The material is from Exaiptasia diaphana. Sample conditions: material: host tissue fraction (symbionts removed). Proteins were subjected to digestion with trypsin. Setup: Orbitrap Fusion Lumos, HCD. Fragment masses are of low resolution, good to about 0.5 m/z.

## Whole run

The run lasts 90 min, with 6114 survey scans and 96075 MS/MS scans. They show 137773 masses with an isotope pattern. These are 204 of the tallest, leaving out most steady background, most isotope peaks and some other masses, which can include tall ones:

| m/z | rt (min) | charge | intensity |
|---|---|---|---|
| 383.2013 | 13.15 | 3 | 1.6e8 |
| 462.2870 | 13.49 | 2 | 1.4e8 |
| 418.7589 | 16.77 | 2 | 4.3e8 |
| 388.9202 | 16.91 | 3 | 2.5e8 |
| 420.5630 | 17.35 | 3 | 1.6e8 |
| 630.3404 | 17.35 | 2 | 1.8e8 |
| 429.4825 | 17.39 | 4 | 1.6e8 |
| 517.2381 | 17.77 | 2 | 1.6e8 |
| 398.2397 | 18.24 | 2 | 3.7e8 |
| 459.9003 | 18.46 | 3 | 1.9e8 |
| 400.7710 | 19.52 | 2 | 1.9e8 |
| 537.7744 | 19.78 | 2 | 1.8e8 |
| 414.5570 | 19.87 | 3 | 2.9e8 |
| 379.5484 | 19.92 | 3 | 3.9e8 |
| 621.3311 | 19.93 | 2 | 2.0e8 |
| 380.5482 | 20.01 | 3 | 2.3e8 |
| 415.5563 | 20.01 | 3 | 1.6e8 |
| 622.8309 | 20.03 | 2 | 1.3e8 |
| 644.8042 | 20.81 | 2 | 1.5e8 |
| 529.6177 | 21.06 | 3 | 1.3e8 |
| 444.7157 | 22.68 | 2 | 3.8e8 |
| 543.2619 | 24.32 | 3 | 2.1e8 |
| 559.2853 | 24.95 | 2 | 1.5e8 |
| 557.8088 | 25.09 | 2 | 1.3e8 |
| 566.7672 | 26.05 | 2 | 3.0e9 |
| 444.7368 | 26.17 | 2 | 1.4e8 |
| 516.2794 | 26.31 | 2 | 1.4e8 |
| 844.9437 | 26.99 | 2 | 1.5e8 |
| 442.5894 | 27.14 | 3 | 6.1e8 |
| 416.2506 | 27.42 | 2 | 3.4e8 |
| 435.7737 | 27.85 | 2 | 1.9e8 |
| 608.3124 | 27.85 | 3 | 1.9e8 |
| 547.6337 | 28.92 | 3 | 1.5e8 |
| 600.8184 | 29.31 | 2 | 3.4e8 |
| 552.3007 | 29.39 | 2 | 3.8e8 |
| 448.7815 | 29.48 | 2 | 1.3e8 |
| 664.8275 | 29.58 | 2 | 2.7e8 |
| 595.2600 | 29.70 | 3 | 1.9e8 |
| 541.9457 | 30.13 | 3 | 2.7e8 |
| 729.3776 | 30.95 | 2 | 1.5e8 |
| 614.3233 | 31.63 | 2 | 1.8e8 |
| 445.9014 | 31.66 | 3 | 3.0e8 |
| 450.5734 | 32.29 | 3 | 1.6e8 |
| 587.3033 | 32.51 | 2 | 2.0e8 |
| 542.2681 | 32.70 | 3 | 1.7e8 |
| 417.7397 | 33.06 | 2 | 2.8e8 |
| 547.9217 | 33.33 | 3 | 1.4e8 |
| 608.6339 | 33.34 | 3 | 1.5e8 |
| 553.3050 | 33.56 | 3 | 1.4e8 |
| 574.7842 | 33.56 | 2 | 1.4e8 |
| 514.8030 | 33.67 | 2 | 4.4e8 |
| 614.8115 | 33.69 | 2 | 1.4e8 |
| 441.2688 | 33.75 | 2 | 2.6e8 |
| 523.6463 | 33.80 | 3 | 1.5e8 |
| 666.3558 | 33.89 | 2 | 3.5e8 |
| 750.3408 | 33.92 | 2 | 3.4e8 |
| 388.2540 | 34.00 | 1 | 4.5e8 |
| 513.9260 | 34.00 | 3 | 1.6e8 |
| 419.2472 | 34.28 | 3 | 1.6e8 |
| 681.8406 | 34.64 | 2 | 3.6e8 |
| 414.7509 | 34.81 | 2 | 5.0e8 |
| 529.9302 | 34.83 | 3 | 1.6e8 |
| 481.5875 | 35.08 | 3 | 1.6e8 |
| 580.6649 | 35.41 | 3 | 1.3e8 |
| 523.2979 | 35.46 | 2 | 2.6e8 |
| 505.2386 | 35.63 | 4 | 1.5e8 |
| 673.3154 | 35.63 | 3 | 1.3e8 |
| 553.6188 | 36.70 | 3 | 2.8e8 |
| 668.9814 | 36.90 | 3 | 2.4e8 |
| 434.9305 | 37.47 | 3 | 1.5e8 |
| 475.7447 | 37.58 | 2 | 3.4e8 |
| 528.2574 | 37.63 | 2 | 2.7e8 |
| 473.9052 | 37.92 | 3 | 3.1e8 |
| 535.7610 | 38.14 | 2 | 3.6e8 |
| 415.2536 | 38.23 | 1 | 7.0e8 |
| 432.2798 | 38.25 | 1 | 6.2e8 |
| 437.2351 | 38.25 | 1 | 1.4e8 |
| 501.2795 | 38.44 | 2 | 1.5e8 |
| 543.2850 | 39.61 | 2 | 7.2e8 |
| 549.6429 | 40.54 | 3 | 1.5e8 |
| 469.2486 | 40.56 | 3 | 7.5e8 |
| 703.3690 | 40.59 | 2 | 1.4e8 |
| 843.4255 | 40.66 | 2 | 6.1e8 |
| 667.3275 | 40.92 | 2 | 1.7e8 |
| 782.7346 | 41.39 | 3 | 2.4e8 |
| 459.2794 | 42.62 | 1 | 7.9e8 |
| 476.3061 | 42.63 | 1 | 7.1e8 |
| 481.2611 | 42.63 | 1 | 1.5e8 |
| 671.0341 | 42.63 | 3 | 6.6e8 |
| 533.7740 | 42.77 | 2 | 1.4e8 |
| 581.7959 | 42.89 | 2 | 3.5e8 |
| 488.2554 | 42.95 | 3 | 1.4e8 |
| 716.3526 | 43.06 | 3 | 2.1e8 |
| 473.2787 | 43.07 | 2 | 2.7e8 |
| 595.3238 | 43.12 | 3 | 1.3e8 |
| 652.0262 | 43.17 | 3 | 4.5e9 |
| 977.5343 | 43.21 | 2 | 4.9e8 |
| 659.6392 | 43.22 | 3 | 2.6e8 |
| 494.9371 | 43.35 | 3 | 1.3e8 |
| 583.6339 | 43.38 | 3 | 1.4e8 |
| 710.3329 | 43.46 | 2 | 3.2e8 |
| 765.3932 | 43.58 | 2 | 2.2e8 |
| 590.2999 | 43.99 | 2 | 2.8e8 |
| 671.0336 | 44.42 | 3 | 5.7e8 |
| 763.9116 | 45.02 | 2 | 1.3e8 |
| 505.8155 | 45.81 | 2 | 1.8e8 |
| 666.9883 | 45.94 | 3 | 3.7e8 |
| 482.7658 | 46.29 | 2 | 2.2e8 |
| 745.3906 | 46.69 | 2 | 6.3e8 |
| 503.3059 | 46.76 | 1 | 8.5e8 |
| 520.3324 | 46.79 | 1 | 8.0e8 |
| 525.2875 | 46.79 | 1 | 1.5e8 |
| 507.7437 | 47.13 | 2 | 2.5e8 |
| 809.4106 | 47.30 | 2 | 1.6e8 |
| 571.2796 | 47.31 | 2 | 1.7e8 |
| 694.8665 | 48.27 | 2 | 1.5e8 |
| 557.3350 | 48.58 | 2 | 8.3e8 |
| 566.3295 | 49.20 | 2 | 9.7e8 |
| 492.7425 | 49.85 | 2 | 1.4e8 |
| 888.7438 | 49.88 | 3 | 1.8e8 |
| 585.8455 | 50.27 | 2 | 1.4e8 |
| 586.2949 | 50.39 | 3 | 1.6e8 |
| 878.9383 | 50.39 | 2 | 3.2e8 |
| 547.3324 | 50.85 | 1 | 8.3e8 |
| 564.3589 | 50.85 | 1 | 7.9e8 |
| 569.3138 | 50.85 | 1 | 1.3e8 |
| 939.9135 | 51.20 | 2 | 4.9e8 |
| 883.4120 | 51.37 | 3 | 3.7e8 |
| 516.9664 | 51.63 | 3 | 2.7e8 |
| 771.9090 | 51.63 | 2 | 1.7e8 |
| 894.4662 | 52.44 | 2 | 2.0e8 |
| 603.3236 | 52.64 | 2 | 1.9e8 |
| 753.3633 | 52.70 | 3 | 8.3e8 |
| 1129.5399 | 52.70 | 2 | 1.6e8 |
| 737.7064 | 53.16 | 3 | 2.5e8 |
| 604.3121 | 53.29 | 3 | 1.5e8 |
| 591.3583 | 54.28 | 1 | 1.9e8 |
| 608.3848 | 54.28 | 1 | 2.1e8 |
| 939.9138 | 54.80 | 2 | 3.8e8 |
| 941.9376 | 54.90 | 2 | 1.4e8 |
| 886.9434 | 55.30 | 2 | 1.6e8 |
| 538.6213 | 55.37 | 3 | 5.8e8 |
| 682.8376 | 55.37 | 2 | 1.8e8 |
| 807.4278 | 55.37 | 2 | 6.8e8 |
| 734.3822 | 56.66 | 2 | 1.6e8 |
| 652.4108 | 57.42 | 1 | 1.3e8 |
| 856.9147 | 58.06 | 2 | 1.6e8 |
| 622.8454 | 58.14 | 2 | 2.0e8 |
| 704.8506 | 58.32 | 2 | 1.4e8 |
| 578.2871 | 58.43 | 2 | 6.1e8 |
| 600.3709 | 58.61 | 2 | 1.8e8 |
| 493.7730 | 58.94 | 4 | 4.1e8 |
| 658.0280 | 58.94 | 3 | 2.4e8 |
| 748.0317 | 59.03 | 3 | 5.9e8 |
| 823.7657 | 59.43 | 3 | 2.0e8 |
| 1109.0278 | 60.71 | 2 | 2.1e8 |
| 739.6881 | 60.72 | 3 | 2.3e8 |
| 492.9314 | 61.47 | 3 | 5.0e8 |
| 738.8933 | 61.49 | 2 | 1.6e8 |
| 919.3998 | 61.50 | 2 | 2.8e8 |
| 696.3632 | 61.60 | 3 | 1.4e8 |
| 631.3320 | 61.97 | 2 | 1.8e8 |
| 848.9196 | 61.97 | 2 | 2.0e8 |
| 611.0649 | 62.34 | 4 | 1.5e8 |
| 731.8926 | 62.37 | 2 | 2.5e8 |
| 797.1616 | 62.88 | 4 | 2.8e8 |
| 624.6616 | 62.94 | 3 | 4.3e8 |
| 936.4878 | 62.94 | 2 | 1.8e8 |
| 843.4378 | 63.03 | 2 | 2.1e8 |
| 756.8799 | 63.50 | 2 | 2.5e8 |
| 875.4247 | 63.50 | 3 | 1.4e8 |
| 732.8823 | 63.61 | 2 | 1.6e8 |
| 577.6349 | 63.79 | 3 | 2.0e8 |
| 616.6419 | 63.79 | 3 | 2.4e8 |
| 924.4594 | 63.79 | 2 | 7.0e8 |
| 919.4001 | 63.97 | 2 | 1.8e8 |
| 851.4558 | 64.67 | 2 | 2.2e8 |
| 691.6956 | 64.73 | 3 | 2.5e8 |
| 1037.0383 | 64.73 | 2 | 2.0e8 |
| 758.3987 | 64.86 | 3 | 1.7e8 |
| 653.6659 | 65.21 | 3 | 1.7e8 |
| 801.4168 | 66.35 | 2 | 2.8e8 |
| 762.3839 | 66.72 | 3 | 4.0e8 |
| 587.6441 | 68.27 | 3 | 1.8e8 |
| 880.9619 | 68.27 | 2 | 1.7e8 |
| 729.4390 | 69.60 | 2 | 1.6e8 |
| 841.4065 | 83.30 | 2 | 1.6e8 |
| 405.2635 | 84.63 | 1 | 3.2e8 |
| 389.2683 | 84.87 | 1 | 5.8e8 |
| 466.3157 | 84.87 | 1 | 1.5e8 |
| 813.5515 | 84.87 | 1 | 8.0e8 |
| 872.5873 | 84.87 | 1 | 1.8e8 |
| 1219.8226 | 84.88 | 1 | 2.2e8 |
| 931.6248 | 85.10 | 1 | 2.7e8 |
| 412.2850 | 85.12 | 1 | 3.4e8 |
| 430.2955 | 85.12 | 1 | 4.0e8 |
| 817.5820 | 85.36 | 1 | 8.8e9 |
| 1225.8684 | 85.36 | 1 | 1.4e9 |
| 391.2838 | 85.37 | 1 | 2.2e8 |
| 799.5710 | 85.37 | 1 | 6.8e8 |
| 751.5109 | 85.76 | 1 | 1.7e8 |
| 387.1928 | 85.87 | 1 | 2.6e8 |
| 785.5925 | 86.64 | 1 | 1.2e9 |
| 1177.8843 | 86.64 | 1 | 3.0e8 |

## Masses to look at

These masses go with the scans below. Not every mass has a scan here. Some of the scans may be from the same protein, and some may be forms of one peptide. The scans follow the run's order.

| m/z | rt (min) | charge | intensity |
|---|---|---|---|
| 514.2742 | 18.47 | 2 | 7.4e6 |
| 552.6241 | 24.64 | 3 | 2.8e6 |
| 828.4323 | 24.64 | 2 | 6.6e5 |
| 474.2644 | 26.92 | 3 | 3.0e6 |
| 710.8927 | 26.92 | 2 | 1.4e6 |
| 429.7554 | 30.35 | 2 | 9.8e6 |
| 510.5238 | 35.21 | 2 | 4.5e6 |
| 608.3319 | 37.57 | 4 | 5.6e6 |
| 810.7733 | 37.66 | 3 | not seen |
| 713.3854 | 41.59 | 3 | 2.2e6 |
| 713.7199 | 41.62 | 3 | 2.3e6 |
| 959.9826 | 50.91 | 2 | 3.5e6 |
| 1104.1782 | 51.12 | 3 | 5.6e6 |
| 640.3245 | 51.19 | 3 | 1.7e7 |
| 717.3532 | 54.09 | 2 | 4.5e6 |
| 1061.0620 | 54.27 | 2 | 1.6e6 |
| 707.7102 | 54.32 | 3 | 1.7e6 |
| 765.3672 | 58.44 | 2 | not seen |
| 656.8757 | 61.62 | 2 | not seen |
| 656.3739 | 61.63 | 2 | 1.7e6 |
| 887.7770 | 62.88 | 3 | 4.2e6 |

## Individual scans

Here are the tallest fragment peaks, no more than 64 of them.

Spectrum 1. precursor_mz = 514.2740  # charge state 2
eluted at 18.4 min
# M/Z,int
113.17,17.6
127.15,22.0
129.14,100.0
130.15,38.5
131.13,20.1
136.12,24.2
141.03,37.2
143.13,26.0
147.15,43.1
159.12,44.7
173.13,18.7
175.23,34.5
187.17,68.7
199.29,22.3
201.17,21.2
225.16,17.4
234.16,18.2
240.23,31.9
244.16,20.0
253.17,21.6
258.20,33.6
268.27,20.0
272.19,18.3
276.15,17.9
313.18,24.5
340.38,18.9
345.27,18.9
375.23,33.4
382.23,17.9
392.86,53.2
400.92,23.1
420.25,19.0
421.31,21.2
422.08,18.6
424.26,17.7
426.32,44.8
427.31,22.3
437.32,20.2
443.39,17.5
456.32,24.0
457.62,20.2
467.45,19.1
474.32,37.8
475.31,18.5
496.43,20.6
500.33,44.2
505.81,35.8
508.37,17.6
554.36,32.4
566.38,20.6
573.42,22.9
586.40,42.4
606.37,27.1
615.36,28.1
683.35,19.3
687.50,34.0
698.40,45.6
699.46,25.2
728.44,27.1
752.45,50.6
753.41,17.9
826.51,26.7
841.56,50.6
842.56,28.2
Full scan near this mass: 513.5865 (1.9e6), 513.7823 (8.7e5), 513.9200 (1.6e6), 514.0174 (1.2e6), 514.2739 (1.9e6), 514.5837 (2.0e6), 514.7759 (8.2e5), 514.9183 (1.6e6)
Ranked matches: {"GEGPNVVVEK": 0.99}
Protein: Rho GDP-dissociation inhibitor 3 (A0A913X887)
Interpreted peaks: 147.15 -> y(1), 276.15 -> y(2), 375.23 -> y(3), 474.32 -> y(4), 573.42 -> y(5), 687.50 -> y(6), 392.86 -> y(7)^2, 841.56 -> y(8), 421.31 -> y(8)^2, 187.17 -> b(2), 244.16 -> b(3), 554.36 -> b(6), 752.45 -> b(8), 129.14 -> y(1)-18, 456.32 -> y(4)-18, 437.32 -> b(5)-18, 159.12 -> a(2), 313.18 -> a(4), 753.41 -> b(8) iso1, 842.56 -> y(8) iso1

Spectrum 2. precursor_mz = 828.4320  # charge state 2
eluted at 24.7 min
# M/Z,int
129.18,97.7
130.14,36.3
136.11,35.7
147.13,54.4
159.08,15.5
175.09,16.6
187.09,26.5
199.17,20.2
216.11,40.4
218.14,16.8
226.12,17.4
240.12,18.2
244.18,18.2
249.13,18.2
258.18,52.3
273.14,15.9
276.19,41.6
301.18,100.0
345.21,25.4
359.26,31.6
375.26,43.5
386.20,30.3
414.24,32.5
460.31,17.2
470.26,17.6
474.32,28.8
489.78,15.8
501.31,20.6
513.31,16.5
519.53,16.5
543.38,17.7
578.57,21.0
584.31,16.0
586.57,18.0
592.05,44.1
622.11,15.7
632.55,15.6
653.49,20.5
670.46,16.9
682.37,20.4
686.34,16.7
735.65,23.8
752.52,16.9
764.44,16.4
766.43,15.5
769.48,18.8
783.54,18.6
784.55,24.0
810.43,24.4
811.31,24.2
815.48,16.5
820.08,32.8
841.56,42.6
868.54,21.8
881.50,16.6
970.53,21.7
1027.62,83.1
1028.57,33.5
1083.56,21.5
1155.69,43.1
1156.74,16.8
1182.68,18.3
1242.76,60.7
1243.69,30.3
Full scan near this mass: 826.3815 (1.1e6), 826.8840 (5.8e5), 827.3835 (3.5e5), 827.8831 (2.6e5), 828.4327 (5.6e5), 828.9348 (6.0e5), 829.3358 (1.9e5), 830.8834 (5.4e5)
Against scan 1, the neutral mass is about 628.32 Da heavier. Shared peaks include that scan's y(1), y(2), y(3), y(4) and y(8). Moved by the same mass, divided by the ion's charge: that scan's b(2) to 815.48 (b(8) here), b(6) to 1182.68 (b(12) here), y(8)^2 to 735.65 (y(14)^2 here).
Ranked matches: {"DANISKGEGPNVVVEK": 0.99}
Protein: Rho GDP-dissociation inhibitor 3 (A0A913X887)
Interpreted peaks: 147.13 -> y(1), 276.19 -> y(2), 375.26 -> y(3), 474.32 -> y(4), 784.55 -> y(7), 841.56 -> y(8), 970.53 -> y(9), 1027.62 -> y(10), 1155.69 -> y(11), 578.57 -> y(11)^2, 1242.76 -> y(12), 622.11 -> y(12)^2, 735.65 -> y(14)^2, 187.09 -> b(2), 301.18 -> b(3), 414.24 -> b(4), 501.31 -> b(5), 686.34 -> b(7), 815.48 -> b(8), 1083.56 -> b(11), 1182.68 -> b(12), 592.05 -> b(12)^2, 129.18 -> y(1)-18, 258.18 -> y(2)-18, 670.46 -> y(6)-17, 766.43 -> y(7)-18, 159.08 -> a(2), 273.14 -> a(3), 386.20 -> a(4), 1028.57 -> y(10) iso1, 1156.74 -> y(11) iso1, 1243.69 -> y(12) iso1

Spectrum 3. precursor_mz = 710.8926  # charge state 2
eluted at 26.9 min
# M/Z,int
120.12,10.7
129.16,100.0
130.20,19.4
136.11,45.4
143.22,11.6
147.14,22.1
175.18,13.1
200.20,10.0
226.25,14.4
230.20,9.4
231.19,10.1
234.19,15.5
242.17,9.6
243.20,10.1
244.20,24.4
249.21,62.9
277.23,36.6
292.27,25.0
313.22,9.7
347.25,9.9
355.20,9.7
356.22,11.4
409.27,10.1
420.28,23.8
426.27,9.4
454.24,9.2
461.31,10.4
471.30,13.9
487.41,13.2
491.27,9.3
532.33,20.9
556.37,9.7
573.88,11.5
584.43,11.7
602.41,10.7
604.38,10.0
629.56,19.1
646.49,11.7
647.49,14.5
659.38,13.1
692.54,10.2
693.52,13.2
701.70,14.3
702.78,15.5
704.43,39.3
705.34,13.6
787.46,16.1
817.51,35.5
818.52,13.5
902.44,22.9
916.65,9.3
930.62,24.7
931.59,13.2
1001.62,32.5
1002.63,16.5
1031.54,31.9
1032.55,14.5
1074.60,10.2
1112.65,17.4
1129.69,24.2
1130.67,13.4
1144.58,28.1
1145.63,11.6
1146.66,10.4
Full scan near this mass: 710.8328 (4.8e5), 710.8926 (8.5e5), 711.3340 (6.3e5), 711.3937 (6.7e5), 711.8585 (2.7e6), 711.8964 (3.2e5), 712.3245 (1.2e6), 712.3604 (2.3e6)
Ranked matches: {"YKQALLGDANISK": 0.99}
Protein: Rho GDP-dissociation inhibitor 3 (A0A913X887)
Interpreted peaks: 147.14 -> y(1), 234.19 -> y(2), 347.25 -> y(3), 461.31 -> y(4), 532.33 -> y(5), 647.49 -> y(6), 704.43 -> y(7), 817.51 -> y(8), 409.27 -> y(8)^2, 930.62 -> y(9), 1001.62 -> y(10), 1129.69 -> y(11), 292.27 -> b(2), 420.28 -> b(3), 491.27 -> b(4), 604.38 -> b(5), 1074.60 -> b(10), 129.16 -> y(1)-18, 1112.65 -> y(11)-17, 705.34 -> y(7) iso1, 818.52 -> y(8) iso1, 931.59 -> y(9) iso1, 1002.63 -> y(10) iso1, 1130.67 -> y(11) iso1

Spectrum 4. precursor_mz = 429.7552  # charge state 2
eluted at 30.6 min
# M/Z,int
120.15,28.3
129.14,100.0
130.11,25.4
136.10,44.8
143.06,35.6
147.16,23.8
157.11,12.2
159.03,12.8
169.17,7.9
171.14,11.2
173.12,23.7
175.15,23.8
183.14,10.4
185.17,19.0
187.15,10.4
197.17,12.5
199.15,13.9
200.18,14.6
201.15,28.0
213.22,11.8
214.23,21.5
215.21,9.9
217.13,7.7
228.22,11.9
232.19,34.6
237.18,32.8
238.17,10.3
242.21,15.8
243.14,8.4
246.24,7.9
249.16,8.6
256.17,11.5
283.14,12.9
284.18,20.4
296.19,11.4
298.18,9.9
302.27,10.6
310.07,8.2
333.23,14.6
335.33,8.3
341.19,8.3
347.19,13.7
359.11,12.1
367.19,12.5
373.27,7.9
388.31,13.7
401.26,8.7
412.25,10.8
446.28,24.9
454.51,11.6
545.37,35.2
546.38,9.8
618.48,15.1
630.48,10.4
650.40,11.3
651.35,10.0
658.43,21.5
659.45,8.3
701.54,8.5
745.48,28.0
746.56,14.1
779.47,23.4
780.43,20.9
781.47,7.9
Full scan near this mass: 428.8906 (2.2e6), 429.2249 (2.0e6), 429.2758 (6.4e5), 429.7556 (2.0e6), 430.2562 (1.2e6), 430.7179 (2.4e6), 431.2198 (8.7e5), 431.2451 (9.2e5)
Ranked matches: {"LSIVVDGR": 0.99}
Protein: Rho GDP-dissociation inhibitor 3 (A0A913X887)
Interpreted peaks: 175.15 -> y(1), 232.19 -> y(2), 347.19 -> y(3), 446.28 -> y(4), 545.37 -> y(5), 658.43 -> y(6), 745.48 -> y(7), 373.27 -> y(7)^2, 201.15 -> b(2), 157.11 -> y(1)-18, 183.14 -> b(2)-18, 296.19 -> b(3)-18, 173.12 -> a(2), 546.38 -> y(5) iso1, 659.45 -> y(6) iso1, 746.56 -> y(7) iso1

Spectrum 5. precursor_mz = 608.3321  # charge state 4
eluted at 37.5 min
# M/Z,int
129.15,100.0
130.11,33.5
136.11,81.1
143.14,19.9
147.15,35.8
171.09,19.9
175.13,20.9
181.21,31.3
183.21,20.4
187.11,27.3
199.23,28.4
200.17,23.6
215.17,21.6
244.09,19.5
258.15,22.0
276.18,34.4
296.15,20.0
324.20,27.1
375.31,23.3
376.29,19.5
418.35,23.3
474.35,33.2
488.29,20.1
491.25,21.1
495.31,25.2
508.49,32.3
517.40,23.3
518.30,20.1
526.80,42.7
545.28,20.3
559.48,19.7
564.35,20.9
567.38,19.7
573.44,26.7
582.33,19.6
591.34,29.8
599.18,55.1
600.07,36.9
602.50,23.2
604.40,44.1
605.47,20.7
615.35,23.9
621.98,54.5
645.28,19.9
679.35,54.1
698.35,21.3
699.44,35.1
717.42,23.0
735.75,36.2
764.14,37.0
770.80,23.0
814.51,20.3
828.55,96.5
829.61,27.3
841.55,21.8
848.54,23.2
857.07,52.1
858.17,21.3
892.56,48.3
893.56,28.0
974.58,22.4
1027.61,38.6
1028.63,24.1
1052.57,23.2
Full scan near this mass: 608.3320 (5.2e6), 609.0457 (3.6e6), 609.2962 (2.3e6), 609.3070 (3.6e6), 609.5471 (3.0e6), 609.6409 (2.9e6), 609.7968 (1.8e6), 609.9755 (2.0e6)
Ranked matches: {"YKQALLGDANISKGEGPNVVVEK picked at isotope +1": 0.99}
Protein: Rho GDP-dissociation inhibitor 3 (A0A913X887)
Interpreted peaks: 147.15 -> y(1), 276.18 -> y(2), 375.31 -> y(3), 474.35 -> y(4), 573.44 -> y(5), 841.55 -> y(8), 1027.61 -> y(10), 621.98 -> y(12)^2, 735.75 -> y(14)^2, 828.55 -> y(16)^2, 857.07 -> y(17)^2, 491.25 -> b(4), 604.40 -> b(5), 717.42 -> b(6), 129.15 -> y(1)-18, 258.15 -> y(2)-18, 699.44 -> b(6)-18, 814.51 -> b(16)-18^2, 136.11 -> immonium Y, 605.47 -> b(5) iso1, 1028.63 -> y(10) iso1

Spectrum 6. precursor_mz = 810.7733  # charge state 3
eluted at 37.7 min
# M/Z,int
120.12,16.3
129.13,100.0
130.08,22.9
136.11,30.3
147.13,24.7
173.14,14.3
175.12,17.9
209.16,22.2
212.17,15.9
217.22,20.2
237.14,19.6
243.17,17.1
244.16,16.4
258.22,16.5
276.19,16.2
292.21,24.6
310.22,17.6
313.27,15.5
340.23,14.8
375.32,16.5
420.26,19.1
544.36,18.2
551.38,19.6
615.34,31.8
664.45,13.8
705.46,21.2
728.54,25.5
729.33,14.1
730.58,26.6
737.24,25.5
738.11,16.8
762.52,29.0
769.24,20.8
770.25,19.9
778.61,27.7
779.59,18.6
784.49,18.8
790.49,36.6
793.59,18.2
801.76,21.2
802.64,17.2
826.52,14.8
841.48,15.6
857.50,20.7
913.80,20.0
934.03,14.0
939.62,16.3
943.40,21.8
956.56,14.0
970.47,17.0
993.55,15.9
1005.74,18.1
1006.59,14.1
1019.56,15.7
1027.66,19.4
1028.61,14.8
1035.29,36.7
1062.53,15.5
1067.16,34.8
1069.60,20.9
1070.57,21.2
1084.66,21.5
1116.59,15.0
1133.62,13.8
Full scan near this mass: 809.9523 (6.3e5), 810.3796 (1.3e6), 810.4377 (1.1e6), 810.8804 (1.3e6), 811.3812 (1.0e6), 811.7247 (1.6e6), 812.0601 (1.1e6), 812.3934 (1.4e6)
Ranked matches: {"YKQALLGDANISKGEGPNVVVEK picked at isotope +1": 0.99}
Protein: Rho GDP-dissociation inhibitor 3 (A0A913X887)
Interpreted peaks: 147.13 -> y(1), 276.19 -> y(2), 375.32 -> y(3), 784.49 -> y(7), 841.48 -> y(8), 970.47 -> y(9), 1027.66 -> y(10), 913.80 -> y(18)^2, 1005.74 -> y(20)^2, 1069.60 -> y(21)^2, 292.21 -> b(2), 420.26 -> b(3), 730.58 -> b(14)^2, 129.13 -> y(1)-18, 258.22 -> y(2)-18, 943.40 -> b(9)-17, 136.11 -> immonium Y, 1028.61 -> y(10) iso1

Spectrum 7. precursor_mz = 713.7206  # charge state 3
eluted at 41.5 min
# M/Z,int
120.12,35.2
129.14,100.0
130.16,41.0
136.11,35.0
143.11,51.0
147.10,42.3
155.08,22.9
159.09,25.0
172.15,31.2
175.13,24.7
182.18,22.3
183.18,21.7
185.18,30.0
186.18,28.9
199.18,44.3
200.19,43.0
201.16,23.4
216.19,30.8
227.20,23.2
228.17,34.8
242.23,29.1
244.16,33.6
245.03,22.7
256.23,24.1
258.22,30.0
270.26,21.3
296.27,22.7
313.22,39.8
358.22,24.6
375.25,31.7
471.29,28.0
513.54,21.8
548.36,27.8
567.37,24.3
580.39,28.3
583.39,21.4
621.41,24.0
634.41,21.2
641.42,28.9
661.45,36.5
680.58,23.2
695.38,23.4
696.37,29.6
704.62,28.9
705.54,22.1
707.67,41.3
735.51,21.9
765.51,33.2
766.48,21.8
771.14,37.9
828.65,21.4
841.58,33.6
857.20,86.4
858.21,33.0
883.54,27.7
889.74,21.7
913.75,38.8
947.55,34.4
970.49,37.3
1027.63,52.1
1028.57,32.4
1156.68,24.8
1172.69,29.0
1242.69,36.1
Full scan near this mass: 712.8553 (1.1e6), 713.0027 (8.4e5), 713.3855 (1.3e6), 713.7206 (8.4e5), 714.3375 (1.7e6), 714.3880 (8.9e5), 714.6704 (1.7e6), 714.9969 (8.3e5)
Ranked matches: {"QALLGDANISKGEGPNVVVEK picked at isotope +1": 0.99}
Protein: Rho GDP-dissociation inhibitor 3 (A0A913X887)
Interpreted peaks: 147.10 -> y(1), 375.25 -> y(3), 841.58 -> y(8), 970.49 -> y(9), 1027.63 -> y(10), 1242.69 -> y(12), 735.51 -> y(14)^2, 771.14 -> y(15)^2, 828.65 -> y(16)^2, 857.20 -> y(17)^2, 913.75 -> y(18)^2, 313.22 -> b(3), 129.14 -> y(1)-18, 258.22 -> y(2)-18, 358.22 -> y(3)-17, 182.18 -> b(2)-18, 296.27 -> b(3)-17, 580.39 -> b(6)-18, 172.15 -> a(2), 707.67 -> prec-18^3, 1028.57 -> y(10) iso1

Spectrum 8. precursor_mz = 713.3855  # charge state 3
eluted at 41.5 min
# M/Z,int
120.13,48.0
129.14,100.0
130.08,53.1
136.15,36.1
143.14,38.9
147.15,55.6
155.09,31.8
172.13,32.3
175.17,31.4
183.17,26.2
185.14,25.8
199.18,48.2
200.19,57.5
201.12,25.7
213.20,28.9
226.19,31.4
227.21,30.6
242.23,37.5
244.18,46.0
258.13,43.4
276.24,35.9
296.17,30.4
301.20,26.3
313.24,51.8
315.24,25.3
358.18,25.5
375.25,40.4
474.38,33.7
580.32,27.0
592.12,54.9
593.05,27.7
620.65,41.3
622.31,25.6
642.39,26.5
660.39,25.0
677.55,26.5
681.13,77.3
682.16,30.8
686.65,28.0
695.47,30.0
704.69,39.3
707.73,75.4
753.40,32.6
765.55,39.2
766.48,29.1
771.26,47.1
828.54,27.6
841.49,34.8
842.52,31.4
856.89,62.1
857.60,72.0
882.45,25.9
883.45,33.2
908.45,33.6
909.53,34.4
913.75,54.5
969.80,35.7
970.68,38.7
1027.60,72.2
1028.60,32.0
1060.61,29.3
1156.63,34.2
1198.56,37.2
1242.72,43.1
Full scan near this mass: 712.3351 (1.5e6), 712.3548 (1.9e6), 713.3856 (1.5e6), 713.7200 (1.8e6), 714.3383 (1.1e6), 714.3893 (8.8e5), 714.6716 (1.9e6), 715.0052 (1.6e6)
Against scan 2, the neutral mass is about 482.29 Da heavier. Shared peaks include scan 2's y(1), y(2), y(3), y(4), y(8), y(10), y(12) and y(12)^2.
Ranked matches: {"QALLGDANISKGEGPNVVVEK": 0.98}
Protein: Rho GDP-dissociation inhibitor 3 (A0A913X887)
Interpreted peaks: 147.15 -> y(1), 276.24 -> y(2), 375.25 -> y(3), 474.38 -> y(4), 841.49 -> y(8), 1027.60 -> y(10), 1242.72 -> y(12), 622.31 -> y(12)^2, 771.26 -> y(15)^2, 828.54 -> y(16)^2, 856.89 -> y(17)^2, 913.75 -> y(18)^2, 200.19 -> b(2), 313.24 -> b(3), 882.45 -> b(18)^2, 129.14 -> y(1)-18, 358.18 -> y(3)-17, 183.17 -> b(2)-17, 580.32 -> b(6)-18, 172.13 -> a(2), 707.73 -> prec-18^3, 1028.60 -> y(10) iso1

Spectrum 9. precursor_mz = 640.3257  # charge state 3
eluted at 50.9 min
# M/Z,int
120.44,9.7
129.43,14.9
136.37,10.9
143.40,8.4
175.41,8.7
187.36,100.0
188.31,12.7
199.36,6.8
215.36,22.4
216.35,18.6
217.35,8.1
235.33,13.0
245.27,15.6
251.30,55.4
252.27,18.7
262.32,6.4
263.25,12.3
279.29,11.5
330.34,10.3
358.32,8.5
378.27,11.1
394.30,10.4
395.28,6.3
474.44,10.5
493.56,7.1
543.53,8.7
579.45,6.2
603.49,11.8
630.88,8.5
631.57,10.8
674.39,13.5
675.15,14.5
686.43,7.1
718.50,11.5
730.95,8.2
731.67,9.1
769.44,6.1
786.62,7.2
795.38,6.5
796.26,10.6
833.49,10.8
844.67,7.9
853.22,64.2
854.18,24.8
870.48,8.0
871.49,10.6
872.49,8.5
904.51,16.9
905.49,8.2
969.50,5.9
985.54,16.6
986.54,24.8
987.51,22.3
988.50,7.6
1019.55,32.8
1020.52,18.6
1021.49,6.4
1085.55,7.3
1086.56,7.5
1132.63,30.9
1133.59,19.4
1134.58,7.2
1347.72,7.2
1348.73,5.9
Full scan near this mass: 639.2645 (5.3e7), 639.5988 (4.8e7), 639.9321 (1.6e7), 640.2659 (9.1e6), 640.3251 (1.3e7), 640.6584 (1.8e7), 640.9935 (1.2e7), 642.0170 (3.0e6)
Ranked matches: {"TLDEISKLDADDESLVR": 0.99}
Protein: Rho GDP-dissociation inhibitor 3 (A0A913X887)
Interpreted peaks: 474.44 -> y(4), 603.49 -> y(5), 718.50 -> y(6), 833.49 -> y(7), 904.51 -> y(8), 1019.55 -> y(9), 1132.63 -> y(10), 630.88 -> y(11)^2, 1347.72 -> y(12), 674.39 -> y(12)^2, 730.95 -> y(13)^2, 795.38 -> y(14)^2, 853.22 -> y(15)^2, 215.36 -> b(2), 330.34 -> b(3), 394.30 -> b(7)^2, 1086.56 -> b(10), 786.62 -> y(14)-18^2, 769.44 -> b(7)-18, 187.36 -> a(2), 905.49 -> y(8) iso1, 1020.52 -> y(9) iso1, 1133.59 -> y(10) iso1, 1348.73 -> y(12) iso1

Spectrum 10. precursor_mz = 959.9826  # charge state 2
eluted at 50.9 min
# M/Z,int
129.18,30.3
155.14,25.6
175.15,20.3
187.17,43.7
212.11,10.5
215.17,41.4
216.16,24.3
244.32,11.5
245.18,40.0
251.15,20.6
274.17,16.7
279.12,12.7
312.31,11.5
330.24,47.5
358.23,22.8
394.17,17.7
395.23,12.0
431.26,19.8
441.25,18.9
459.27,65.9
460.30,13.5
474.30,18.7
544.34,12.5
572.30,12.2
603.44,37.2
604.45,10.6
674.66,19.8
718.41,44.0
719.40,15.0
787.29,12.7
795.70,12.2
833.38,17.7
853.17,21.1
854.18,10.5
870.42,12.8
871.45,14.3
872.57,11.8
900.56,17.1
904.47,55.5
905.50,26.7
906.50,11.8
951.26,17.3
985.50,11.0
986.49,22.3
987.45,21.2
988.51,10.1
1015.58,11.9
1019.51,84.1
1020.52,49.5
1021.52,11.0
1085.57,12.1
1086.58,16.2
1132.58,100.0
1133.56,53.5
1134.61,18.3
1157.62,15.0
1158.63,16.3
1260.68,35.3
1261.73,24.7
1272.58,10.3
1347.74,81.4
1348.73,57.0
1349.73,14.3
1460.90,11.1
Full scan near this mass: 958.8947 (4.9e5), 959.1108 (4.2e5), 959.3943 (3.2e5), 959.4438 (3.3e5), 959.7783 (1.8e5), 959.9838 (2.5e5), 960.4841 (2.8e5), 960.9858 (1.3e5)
Same neutral mass as scan 9, at another charge and at about the same time. Shared peaks include scan 9's y(7), y(8), y(9), y(10), y(12), y(12)^2, y(14)^2 and y(15)^2.
Ranked matches: {"TLDEISKLDADDESLVR": 0.99}
Protein: Rho GDP-dissociation inhibitor 3 (A0A913X887)
Interpreted peaks: 175.15 -> y(1), 274.17 -> y(2), 474.30 -> y(4), 603.44 -> y(5), 718.41 -> y(6), 833.38 -> y(7), 904.47 -> y(8), 1019.51 -> y(9), 1132.58 -> y(10), 1260.68 -> y(11), 1347.74 -> y(12), 674.66 -> y(12)^2, 1460.90 -> y(13), 795.70 -> y(14)^2, 853.17 -> y(15)^2, 215.17 -> b(2), 330.24 -> b(3), 459.27 -> b(4), 572.30 -> b(5), 900.56 -> b(8), 1015.58 -> b(9), 1086.58 -> b(10), 312.31 -> b(3)-18, 441.25 -> b(4)-18, 187.17 -> a(2), 431.26 -> a(4), 544.34 -> a(5), 951.26 -> prec-18^2, 460.30 -> b(4) iso1, 604.45 -> y(5) iso1, 719.40 -> y(6) iso1, 905.50 -> y(8) iso1, 1020.52 -> y(9) iso1, 1133.56 -> y(10) iso1, 1261.73 -> y(11) iso1, 1348.73 -> y(12) iso1

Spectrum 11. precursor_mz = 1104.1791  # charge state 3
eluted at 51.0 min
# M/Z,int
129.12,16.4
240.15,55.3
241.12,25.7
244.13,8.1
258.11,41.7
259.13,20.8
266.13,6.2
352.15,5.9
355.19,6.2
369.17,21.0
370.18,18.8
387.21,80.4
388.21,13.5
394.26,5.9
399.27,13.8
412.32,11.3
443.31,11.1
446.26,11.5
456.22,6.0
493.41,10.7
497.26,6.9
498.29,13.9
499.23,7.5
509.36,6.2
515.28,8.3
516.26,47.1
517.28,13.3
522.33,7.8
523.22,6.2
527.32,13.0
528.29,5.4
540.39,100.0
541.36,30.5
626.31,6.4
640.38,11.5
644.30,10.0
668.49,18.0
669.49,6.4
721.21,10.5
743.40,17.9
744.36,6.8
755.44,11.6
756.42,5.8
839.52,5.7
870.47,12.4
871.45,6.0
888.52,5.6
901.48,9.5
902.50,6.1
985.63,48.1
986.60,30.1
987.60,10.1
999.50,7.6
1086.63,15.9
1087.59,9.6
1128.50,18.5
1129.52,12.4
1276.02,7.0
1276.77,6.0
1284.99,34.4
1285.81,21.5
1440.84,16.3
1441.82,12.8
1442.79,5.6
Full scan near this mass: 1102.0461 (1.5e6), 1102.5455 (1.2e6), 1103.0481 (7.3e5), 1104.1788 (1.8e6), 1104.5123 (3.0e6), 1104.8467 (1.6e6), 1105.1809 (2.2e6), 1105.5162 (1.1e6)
Ranked matches: {"[Acetyl]-SQEEQVPSVDQIDDEEPEQTPGYKPPAQK": 0.90}
Protein: Rho GDP-dissociation inhibitor 3 (A0A913X887)
Interpreted peaks: 443.31 -> y(4), 540.39 -> y(5), 668.49 -> y(6), 888.52 -> y(8), 985.63 -> y(9), 493.41 -> y(9)^2, 1086.63 -> y(10), 1440.84 -> y(13), 721.21 -> y(13)^2, 1284.99 -> y(23)^2, 258.11 -> b(2), 387.21 -> b(3), 516.26 -> b(4), 644.30 -> b(5), 743.40 -> b(6), 522.33 -> y(5)-18, 870.47 -> y(8)-18, 240.15 -> b(2)-18, 369.17 -> b(3)-18, 498.29 -> b(4)-18, 626.31 -> b(5)-18, 129.12 -> y(1)-18 or y(2)-18^2, 388.21 -> b(3) iso1, 517.28 -> b(4) iso1, 541.36 -> y(5) iso1, 669.49 -> y(6) iso1, 744.36 -> b(6) iso1, 986.60 -> y(9) iso1, 1087.59 -> y(10) iso1, 1441.82 -> y(13) iso1

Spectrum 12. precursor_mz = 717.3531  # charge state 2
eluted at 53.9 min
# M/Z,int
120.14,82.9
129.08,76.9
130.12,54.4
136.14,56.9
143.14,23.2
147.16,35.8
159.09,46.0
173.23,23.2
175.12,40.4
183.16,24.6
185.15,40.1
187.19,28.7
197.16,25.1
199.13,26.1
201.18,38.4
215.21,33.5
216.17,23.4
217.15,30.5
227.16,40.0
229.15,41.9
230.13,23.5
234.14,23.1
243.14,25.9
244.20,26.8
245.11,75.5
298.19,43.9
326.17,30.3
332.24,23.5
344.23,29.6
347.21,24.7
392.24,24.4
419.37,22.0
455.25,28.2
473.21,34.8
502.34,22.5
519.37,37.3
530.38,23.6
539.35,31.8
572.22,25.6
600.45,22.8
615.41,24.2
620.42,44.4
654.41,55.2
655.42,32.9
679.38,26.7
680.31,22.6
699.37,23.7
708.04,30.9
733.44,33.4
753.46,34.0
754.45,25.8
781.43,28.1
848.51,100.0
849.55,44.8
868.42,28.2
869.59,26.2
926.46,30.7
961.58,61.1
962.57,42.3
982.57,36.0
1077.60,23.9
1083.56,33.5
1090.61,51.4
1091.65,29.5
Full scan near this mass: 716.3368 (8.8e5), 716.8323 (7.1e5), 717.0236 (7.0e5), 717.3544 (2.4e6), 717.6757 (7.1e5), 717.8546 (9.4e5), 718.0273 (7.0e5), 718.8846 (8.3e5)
Ranked matches: {"EDVEIDLTGDLSK": 0.99}
Protein: Rho GDP-dissociation inhibitor 3 (A0A913X887)
Interpreted peaks: 147.16 -> y(1), 234.14 -> y(2), 347.21 -> y(3), 519.37 -> y(5), 620.42 -> y(6), 733.44 -> y(7), 848.51 -> y(8), 961.58 -> y(9), 1090.61 -> y(10), 245.11 -> b(2), 344.23 -> b(3), 473.21 -> b(4), 129.08 -> y(1)-18, 502.34 -> y(5)-17, 227.16 -> b(2)-18, 326.17 -> b(3)-18, 455.25 -> b(4)-18, 217.15 -> a(2), 849.55 -> y(8) iso1, 962.57 -> y(9) iso1, 1091.65 -> y(10) iso1

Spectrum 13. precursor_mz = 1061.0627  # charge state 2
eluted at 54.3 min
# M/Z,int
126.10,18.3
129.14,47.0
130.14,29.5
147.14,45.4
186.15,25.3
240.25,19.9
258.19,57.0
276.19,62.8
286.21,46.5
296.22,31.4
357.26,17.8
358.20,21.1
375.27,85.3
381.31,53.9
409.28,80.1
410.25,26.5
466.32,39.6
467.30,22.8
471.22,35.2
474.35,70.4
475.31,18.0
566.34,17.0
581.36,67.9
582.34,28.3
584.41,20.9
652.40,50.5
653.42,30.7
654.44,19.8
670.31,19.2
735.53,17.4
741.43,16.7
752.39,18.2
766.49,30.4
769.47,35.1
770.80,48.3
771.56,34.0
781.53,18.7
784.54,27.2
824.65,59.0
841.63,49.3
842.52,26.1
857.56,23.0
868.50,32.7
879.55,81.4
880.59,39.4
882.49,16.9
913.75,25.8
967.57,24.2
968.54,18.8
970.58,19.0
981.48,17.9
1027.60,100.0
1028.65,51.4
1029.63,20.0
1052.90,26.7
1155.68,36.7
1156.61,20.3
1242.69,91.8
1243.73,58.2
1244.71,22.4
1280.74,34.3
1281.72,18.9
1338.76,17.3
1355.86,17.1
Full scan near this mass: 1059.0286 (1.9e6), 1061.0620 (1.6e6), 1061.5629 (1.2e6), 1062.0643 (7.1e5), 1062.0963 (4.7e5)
Relative to scan 8, the neutral mass is about 17.02 Da lighter. Recurring here: scan 8's y(1), y(2), y(3), y(4), y(8), y(10), y(12) and y(18)^2. Moved by the same mass: scan 8's b(3) to 296.22.
Ranked matches: {"[Gln->pyro-Glu]-QALLGDANISKGEGPNVVVEK": 0.99}
Protein: Rho GDP-dissociation inhibitor 3 (A0A913X887)
Interpreted peaks: 147.14 -> y(1), 276.19 -> y(2), 375.27 -> y(3), 474.35 -> y(4), 784.54 -> y(7), 841.63 -> y(8), 970.58 -> y(9), 1027.60 -> y(10), 1155.68 -> y(11), 1242.69 -> y(12), 1355.86 -> y(13), 735.53 -> y(14)^2, 913.75 -> y(18)^2, 296.22 -> b(3), 409.28 -> b(4), 466.32 -> b(5), 581.36 -> b(6), 652.40 -> b(7), 766.49 -> b(8), 879.55 -> b(9), 1280.74 -> b(13), 824.65 -> b(17)^2, 129.14 -> y(1)-18, 357.26 -> y(3)-18, 358.20 -> y(3)-17, 1338.76 -> y(13)-17, 381.31 -> a(4), 410.25 -> b(4) iso1, 475.31 -> y(4) iso1, 582.34 -> b(6) iso1, 842.52 -> y(8) iso1, 880.59 -> b(9) iso1, 1028.65 -> y(10) iso1, 1156.61 -> y(11) iso1, 1243.73 -> y(12) iso1, 1281.72 -> b(13) iso1

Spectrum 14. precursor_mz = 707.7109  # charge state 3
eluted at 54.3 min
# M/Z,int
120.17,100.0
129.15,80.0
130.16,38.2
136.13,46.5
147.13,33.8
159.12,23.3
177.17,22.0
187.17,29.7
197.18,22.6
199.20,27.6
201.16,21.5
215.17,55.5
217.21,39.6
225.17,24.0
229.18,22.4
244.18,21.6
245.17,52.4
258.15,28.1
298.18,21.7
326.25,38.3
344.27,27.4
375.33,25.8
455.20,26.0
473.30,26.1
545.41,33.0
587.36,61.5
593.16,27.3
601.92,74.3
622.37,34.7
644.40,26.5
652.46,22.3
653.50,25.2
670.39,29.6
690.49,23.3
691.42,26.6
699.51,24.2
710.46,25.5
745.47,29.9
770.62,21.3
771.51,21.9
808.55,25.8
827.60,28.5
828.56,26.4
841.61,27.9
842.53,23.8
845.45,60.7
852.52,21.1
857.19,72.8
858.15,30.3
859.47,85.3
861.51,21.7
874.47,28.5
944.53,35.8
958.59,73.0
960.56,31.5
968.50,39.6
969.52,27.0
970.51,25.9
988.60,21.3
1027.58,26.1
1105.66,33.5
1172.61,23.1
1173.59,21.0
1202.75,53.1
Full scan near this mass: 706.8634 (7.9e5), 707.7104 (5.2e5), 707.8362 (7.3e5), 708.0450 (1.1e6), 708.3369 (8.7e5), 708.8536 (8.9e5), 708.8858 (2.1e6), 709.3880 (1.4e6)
Same neutral mass as scan 13, at another charge and at about the same time. Recurring here: that scan's b(7), y(1), y(3), y(8) and y(10).
Ranked matches: {"[Gln->pyro-Glu]-QALLGDANISKGEGPNVVVEK": 0.99}
Protein: Rho GDP-dissociation inhibitor 3 (A0A913X887)
Interpreted peaks: 147.13 -> y(1), 375.33 -> y(3), 344.27 -> y(6)^2, 841.61 -> y(8), 1027.58 -> y(10), 857.19 -> y(17)^2, 652.46 -> b(7), 129.15 -> y(1)-18, 258.15 -> y(2)-18, 670.39 -> y(6)-17, 861.51 -> b(9)-18

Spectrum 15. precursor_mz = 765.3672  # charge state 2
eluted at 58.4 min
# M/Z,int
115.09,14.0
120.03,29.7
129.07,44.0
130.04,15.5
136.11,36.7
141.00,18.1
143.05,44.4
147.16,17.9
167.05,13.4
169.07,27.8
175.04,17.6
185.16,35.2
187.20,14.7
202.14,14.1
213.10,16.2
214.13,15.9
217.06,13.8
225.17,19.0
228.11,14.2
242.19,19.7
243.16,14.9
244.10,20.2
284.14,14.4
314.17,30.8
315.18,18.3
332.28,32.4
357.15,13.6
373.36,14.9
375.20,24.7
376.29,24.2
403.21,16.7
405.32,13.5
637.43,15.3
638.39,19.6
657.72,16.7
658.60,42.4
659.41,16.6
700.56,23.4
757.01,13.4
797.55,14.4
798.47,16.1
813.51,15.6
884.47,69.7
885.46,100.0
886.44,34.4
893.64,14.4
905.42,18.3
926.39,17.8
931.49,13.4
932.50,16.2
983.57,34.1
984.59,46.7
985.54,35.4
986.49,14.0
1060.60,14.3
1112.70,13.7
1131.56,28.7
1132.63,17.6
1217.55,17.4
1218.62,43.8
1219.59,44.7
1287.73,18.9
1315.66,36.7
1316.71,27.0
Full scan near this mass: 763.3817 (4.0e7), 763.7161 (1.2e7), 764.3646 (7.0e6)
Ranked matches: unknown

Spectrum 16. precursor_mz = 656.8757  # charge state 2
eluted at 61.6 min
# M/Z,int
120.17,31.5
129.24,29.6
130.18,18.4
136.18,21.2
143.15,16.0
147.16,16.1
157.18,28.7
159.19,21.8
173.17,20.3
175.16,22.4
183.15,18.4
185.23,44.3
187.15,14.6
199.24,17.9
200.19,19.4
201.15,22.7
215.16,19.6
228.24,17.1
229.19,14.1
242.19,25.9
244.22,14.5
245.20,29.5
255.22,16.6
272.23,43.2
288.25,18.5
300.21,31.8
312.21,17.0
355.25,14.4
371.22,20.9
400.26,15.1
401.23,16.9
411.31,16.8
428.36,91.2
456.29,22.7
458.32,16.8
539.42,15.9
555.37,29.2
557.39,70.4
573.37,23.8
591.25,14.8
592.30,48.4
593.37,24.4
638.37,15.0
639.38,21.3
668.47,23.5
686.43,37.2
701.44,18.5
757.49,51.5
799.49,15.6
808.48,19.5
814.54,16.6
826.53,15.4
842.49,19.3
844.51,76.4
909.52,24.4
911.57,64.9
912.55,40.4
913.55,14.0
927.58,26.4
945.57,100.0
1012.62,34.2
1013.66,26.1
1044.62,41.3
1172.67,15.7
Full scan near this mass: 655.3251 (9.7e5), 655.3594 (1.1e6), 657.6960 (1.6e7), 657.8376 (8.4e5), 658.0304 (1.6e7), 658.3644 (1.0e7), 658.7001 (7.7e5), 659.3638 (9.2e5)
Ranked matches: {"WLTPLLNGEIR picked at isotope +1": 0.90}
Protein: Acyl-CoA dehydrogenase family member 11 (A0A913XPZ3)
Interpreted peaks: 175.16 -> y(1), 288.25 -> y(2), 701.44 -> y(6), 814.54 -> y(7), 911.57 -> y(8), 1012.62 -> y(9), 300.21 -> b(2), 401.23 -> b(3), 157.18 -> y(1)-18, 400.26 -> y(3)-17, 272.23 -> a(2), 456.29 -> y(4)-18 or y(8)^2, 912.55 -> y(8) iso1, 1013.66 -> y(9) iso1

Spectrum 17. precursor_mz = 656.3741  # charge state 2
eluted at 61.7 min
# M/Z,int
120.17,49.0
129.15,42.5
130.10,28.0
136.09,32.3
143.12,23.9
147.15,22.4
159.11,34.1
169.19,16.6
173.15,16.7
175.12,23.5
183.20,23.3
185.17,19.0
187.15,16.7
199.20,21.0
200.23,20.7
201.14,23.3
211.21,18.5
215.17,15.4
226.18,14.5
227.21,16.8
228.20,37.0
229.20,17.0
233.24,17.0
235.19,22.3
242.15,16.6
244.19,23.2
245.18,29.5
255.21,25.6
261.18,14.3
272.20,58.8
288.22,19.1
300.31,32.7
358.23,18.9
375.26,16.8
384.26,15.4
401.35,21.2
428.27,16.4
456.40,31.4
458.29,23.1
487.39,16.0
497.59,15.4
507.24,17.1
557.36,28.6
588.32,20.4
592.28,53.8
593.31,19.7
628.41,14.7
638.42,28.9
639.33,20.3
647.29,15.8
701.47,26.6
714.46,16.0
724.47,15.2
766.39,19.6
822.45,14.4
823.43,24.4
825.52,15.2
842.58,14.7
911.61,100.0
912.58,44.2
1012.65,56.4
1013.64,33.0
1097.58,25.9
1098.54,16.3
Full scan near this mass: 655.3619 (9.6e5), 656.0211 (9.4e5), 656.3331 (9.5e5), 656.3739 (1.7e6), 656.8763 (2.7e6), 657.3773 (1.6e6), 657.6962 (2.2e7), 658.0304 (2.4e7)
Ranked matches: {"WLTPLLNGEIR": 0.99}
Protein: Acyl-CoA dehydrogenase family member 11 (A0A913XPZ3)
Interpreted peaks: 175.12 -> y(1), 288.22 -> y(2), 588.32 -> y(5), 701.47 -> y(6), 911.61 -> y(8), 456.40 -> y(8)^2, 1012.65 -> y(9), 300.31 -> b(2), 401.35 -> b(3), 724.47 -> b(6), 272.20 -> a(2), 647.29 -> prec-18^2, 912.58 -> y(8) iso1, 1013.64 -> y(9) iso1

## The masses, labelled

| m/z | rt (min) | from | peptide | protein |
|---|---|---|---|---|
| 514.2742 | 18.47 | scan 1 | GEGPNVVVEK | Rho GDP-dissociation inhibitor 3 (A0A913X887) |
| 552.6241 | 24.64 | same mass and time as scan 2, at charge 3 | DANISKGEGPNVVVEK | Rho GDP-dissociation inhibitor 3 (A0A913X887) |
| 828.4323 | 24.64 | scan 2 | DANISKGEGPNVVVEK | Rho GDP-dissociation inhibitor 3 (A0A913X887) |
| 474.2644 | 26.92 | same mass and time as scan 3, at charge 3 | YKQALLGDANISK | Rho GDP-dissociation inhibitor 3 (A0A913X887) |
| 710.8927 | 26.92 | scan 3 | YKQALLGDANISK | Rho GDP-dissociation inhibitor 3 (A0A913X887) |
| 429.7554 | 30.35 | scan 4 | LSIVVDGR | Rho GDP-dissociation inhibitor 3 (A0A913X887) |
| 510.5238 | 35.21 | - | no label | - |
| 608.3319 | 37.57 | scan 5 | YKQALLGDANISKGEGPNVVVEK picked at isotope +1 | Rho GDP-dissociation inhibitor 3 (A0A913X887) |
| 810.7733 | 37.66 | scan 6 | YKQALLGDANISKGEGPNVVVEK picked at isotope +1 | Rho GDP-dissociation inhibitor 3 (A0A913X887) |
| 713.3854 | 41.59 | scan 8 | QALLGDANISKGEGPNVVVEK | Rho GDP-dissociation inhibitor 3 (A0A913X887) |
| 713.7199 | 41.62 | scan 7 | QALLGDANISKGEGPNVVVEK picked at isotope +1 | Rho GDP-dissociation inhibitor 3 (A0A913X887) |
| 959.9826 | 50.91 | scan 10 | TLDEISKLDADDESLVR | Rho GDP-dissociation inhibitor 3 (A0A913X887) |
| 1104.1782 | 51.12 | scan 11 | [Acetyl]-SQEEQVPSVDQIDDEEPEQTPGYKPPAQK | Rho GDP-dissociation inhibitor 3 (A0A913X887) |
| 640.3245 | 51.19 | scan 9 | TLDEISKLDADDESLVR | Rho GDP-dissociation inhibitor 3 (A0A913X887) |
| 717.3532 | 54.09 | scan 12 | EDVEIDLTGDLSK | Rho GDP-dissociation inhibitor 3 (A0A913X887) |
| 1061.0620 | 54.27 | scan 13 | [Gln->pyro-Glu]-QALLGDANISKGEGPNVVVEK | Rho GDP-dissociation inhibitor 3 (A0A913X887) |
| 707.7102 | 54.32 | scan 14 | [Gln->pyro-Glu]-QALLGDANISKGEGPNVVVEK | Rho GDP-dissociation inhibitor 3 (A0A913X887) |
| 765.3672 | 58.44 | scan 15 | no label | - |
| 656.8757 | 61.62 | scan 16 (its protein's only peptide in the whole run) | WLTPLLNGEIR picked at isotope +1 | Acyl-CoA dehydrogenase family member 11 (A0A913XPZ3) (rests on one peptide) |
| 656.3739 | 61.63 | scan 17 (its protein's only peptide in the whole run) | WLTPLLNGEIR | Acyl-CoA dehydrogenase family member 11 (A0A913XPZ3) (rests on one peptide) |
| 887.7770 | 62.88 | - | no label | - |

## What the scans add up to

- Scans 1, 2, 3, 4, 5, 6, 7, 8, 9, 10, 11, 12, 13 and 14: 9 peptides of Rho GDP-dissociation inhibitor 3 (A0A913X887). These scans cover residues 2-91 of its 198 residues.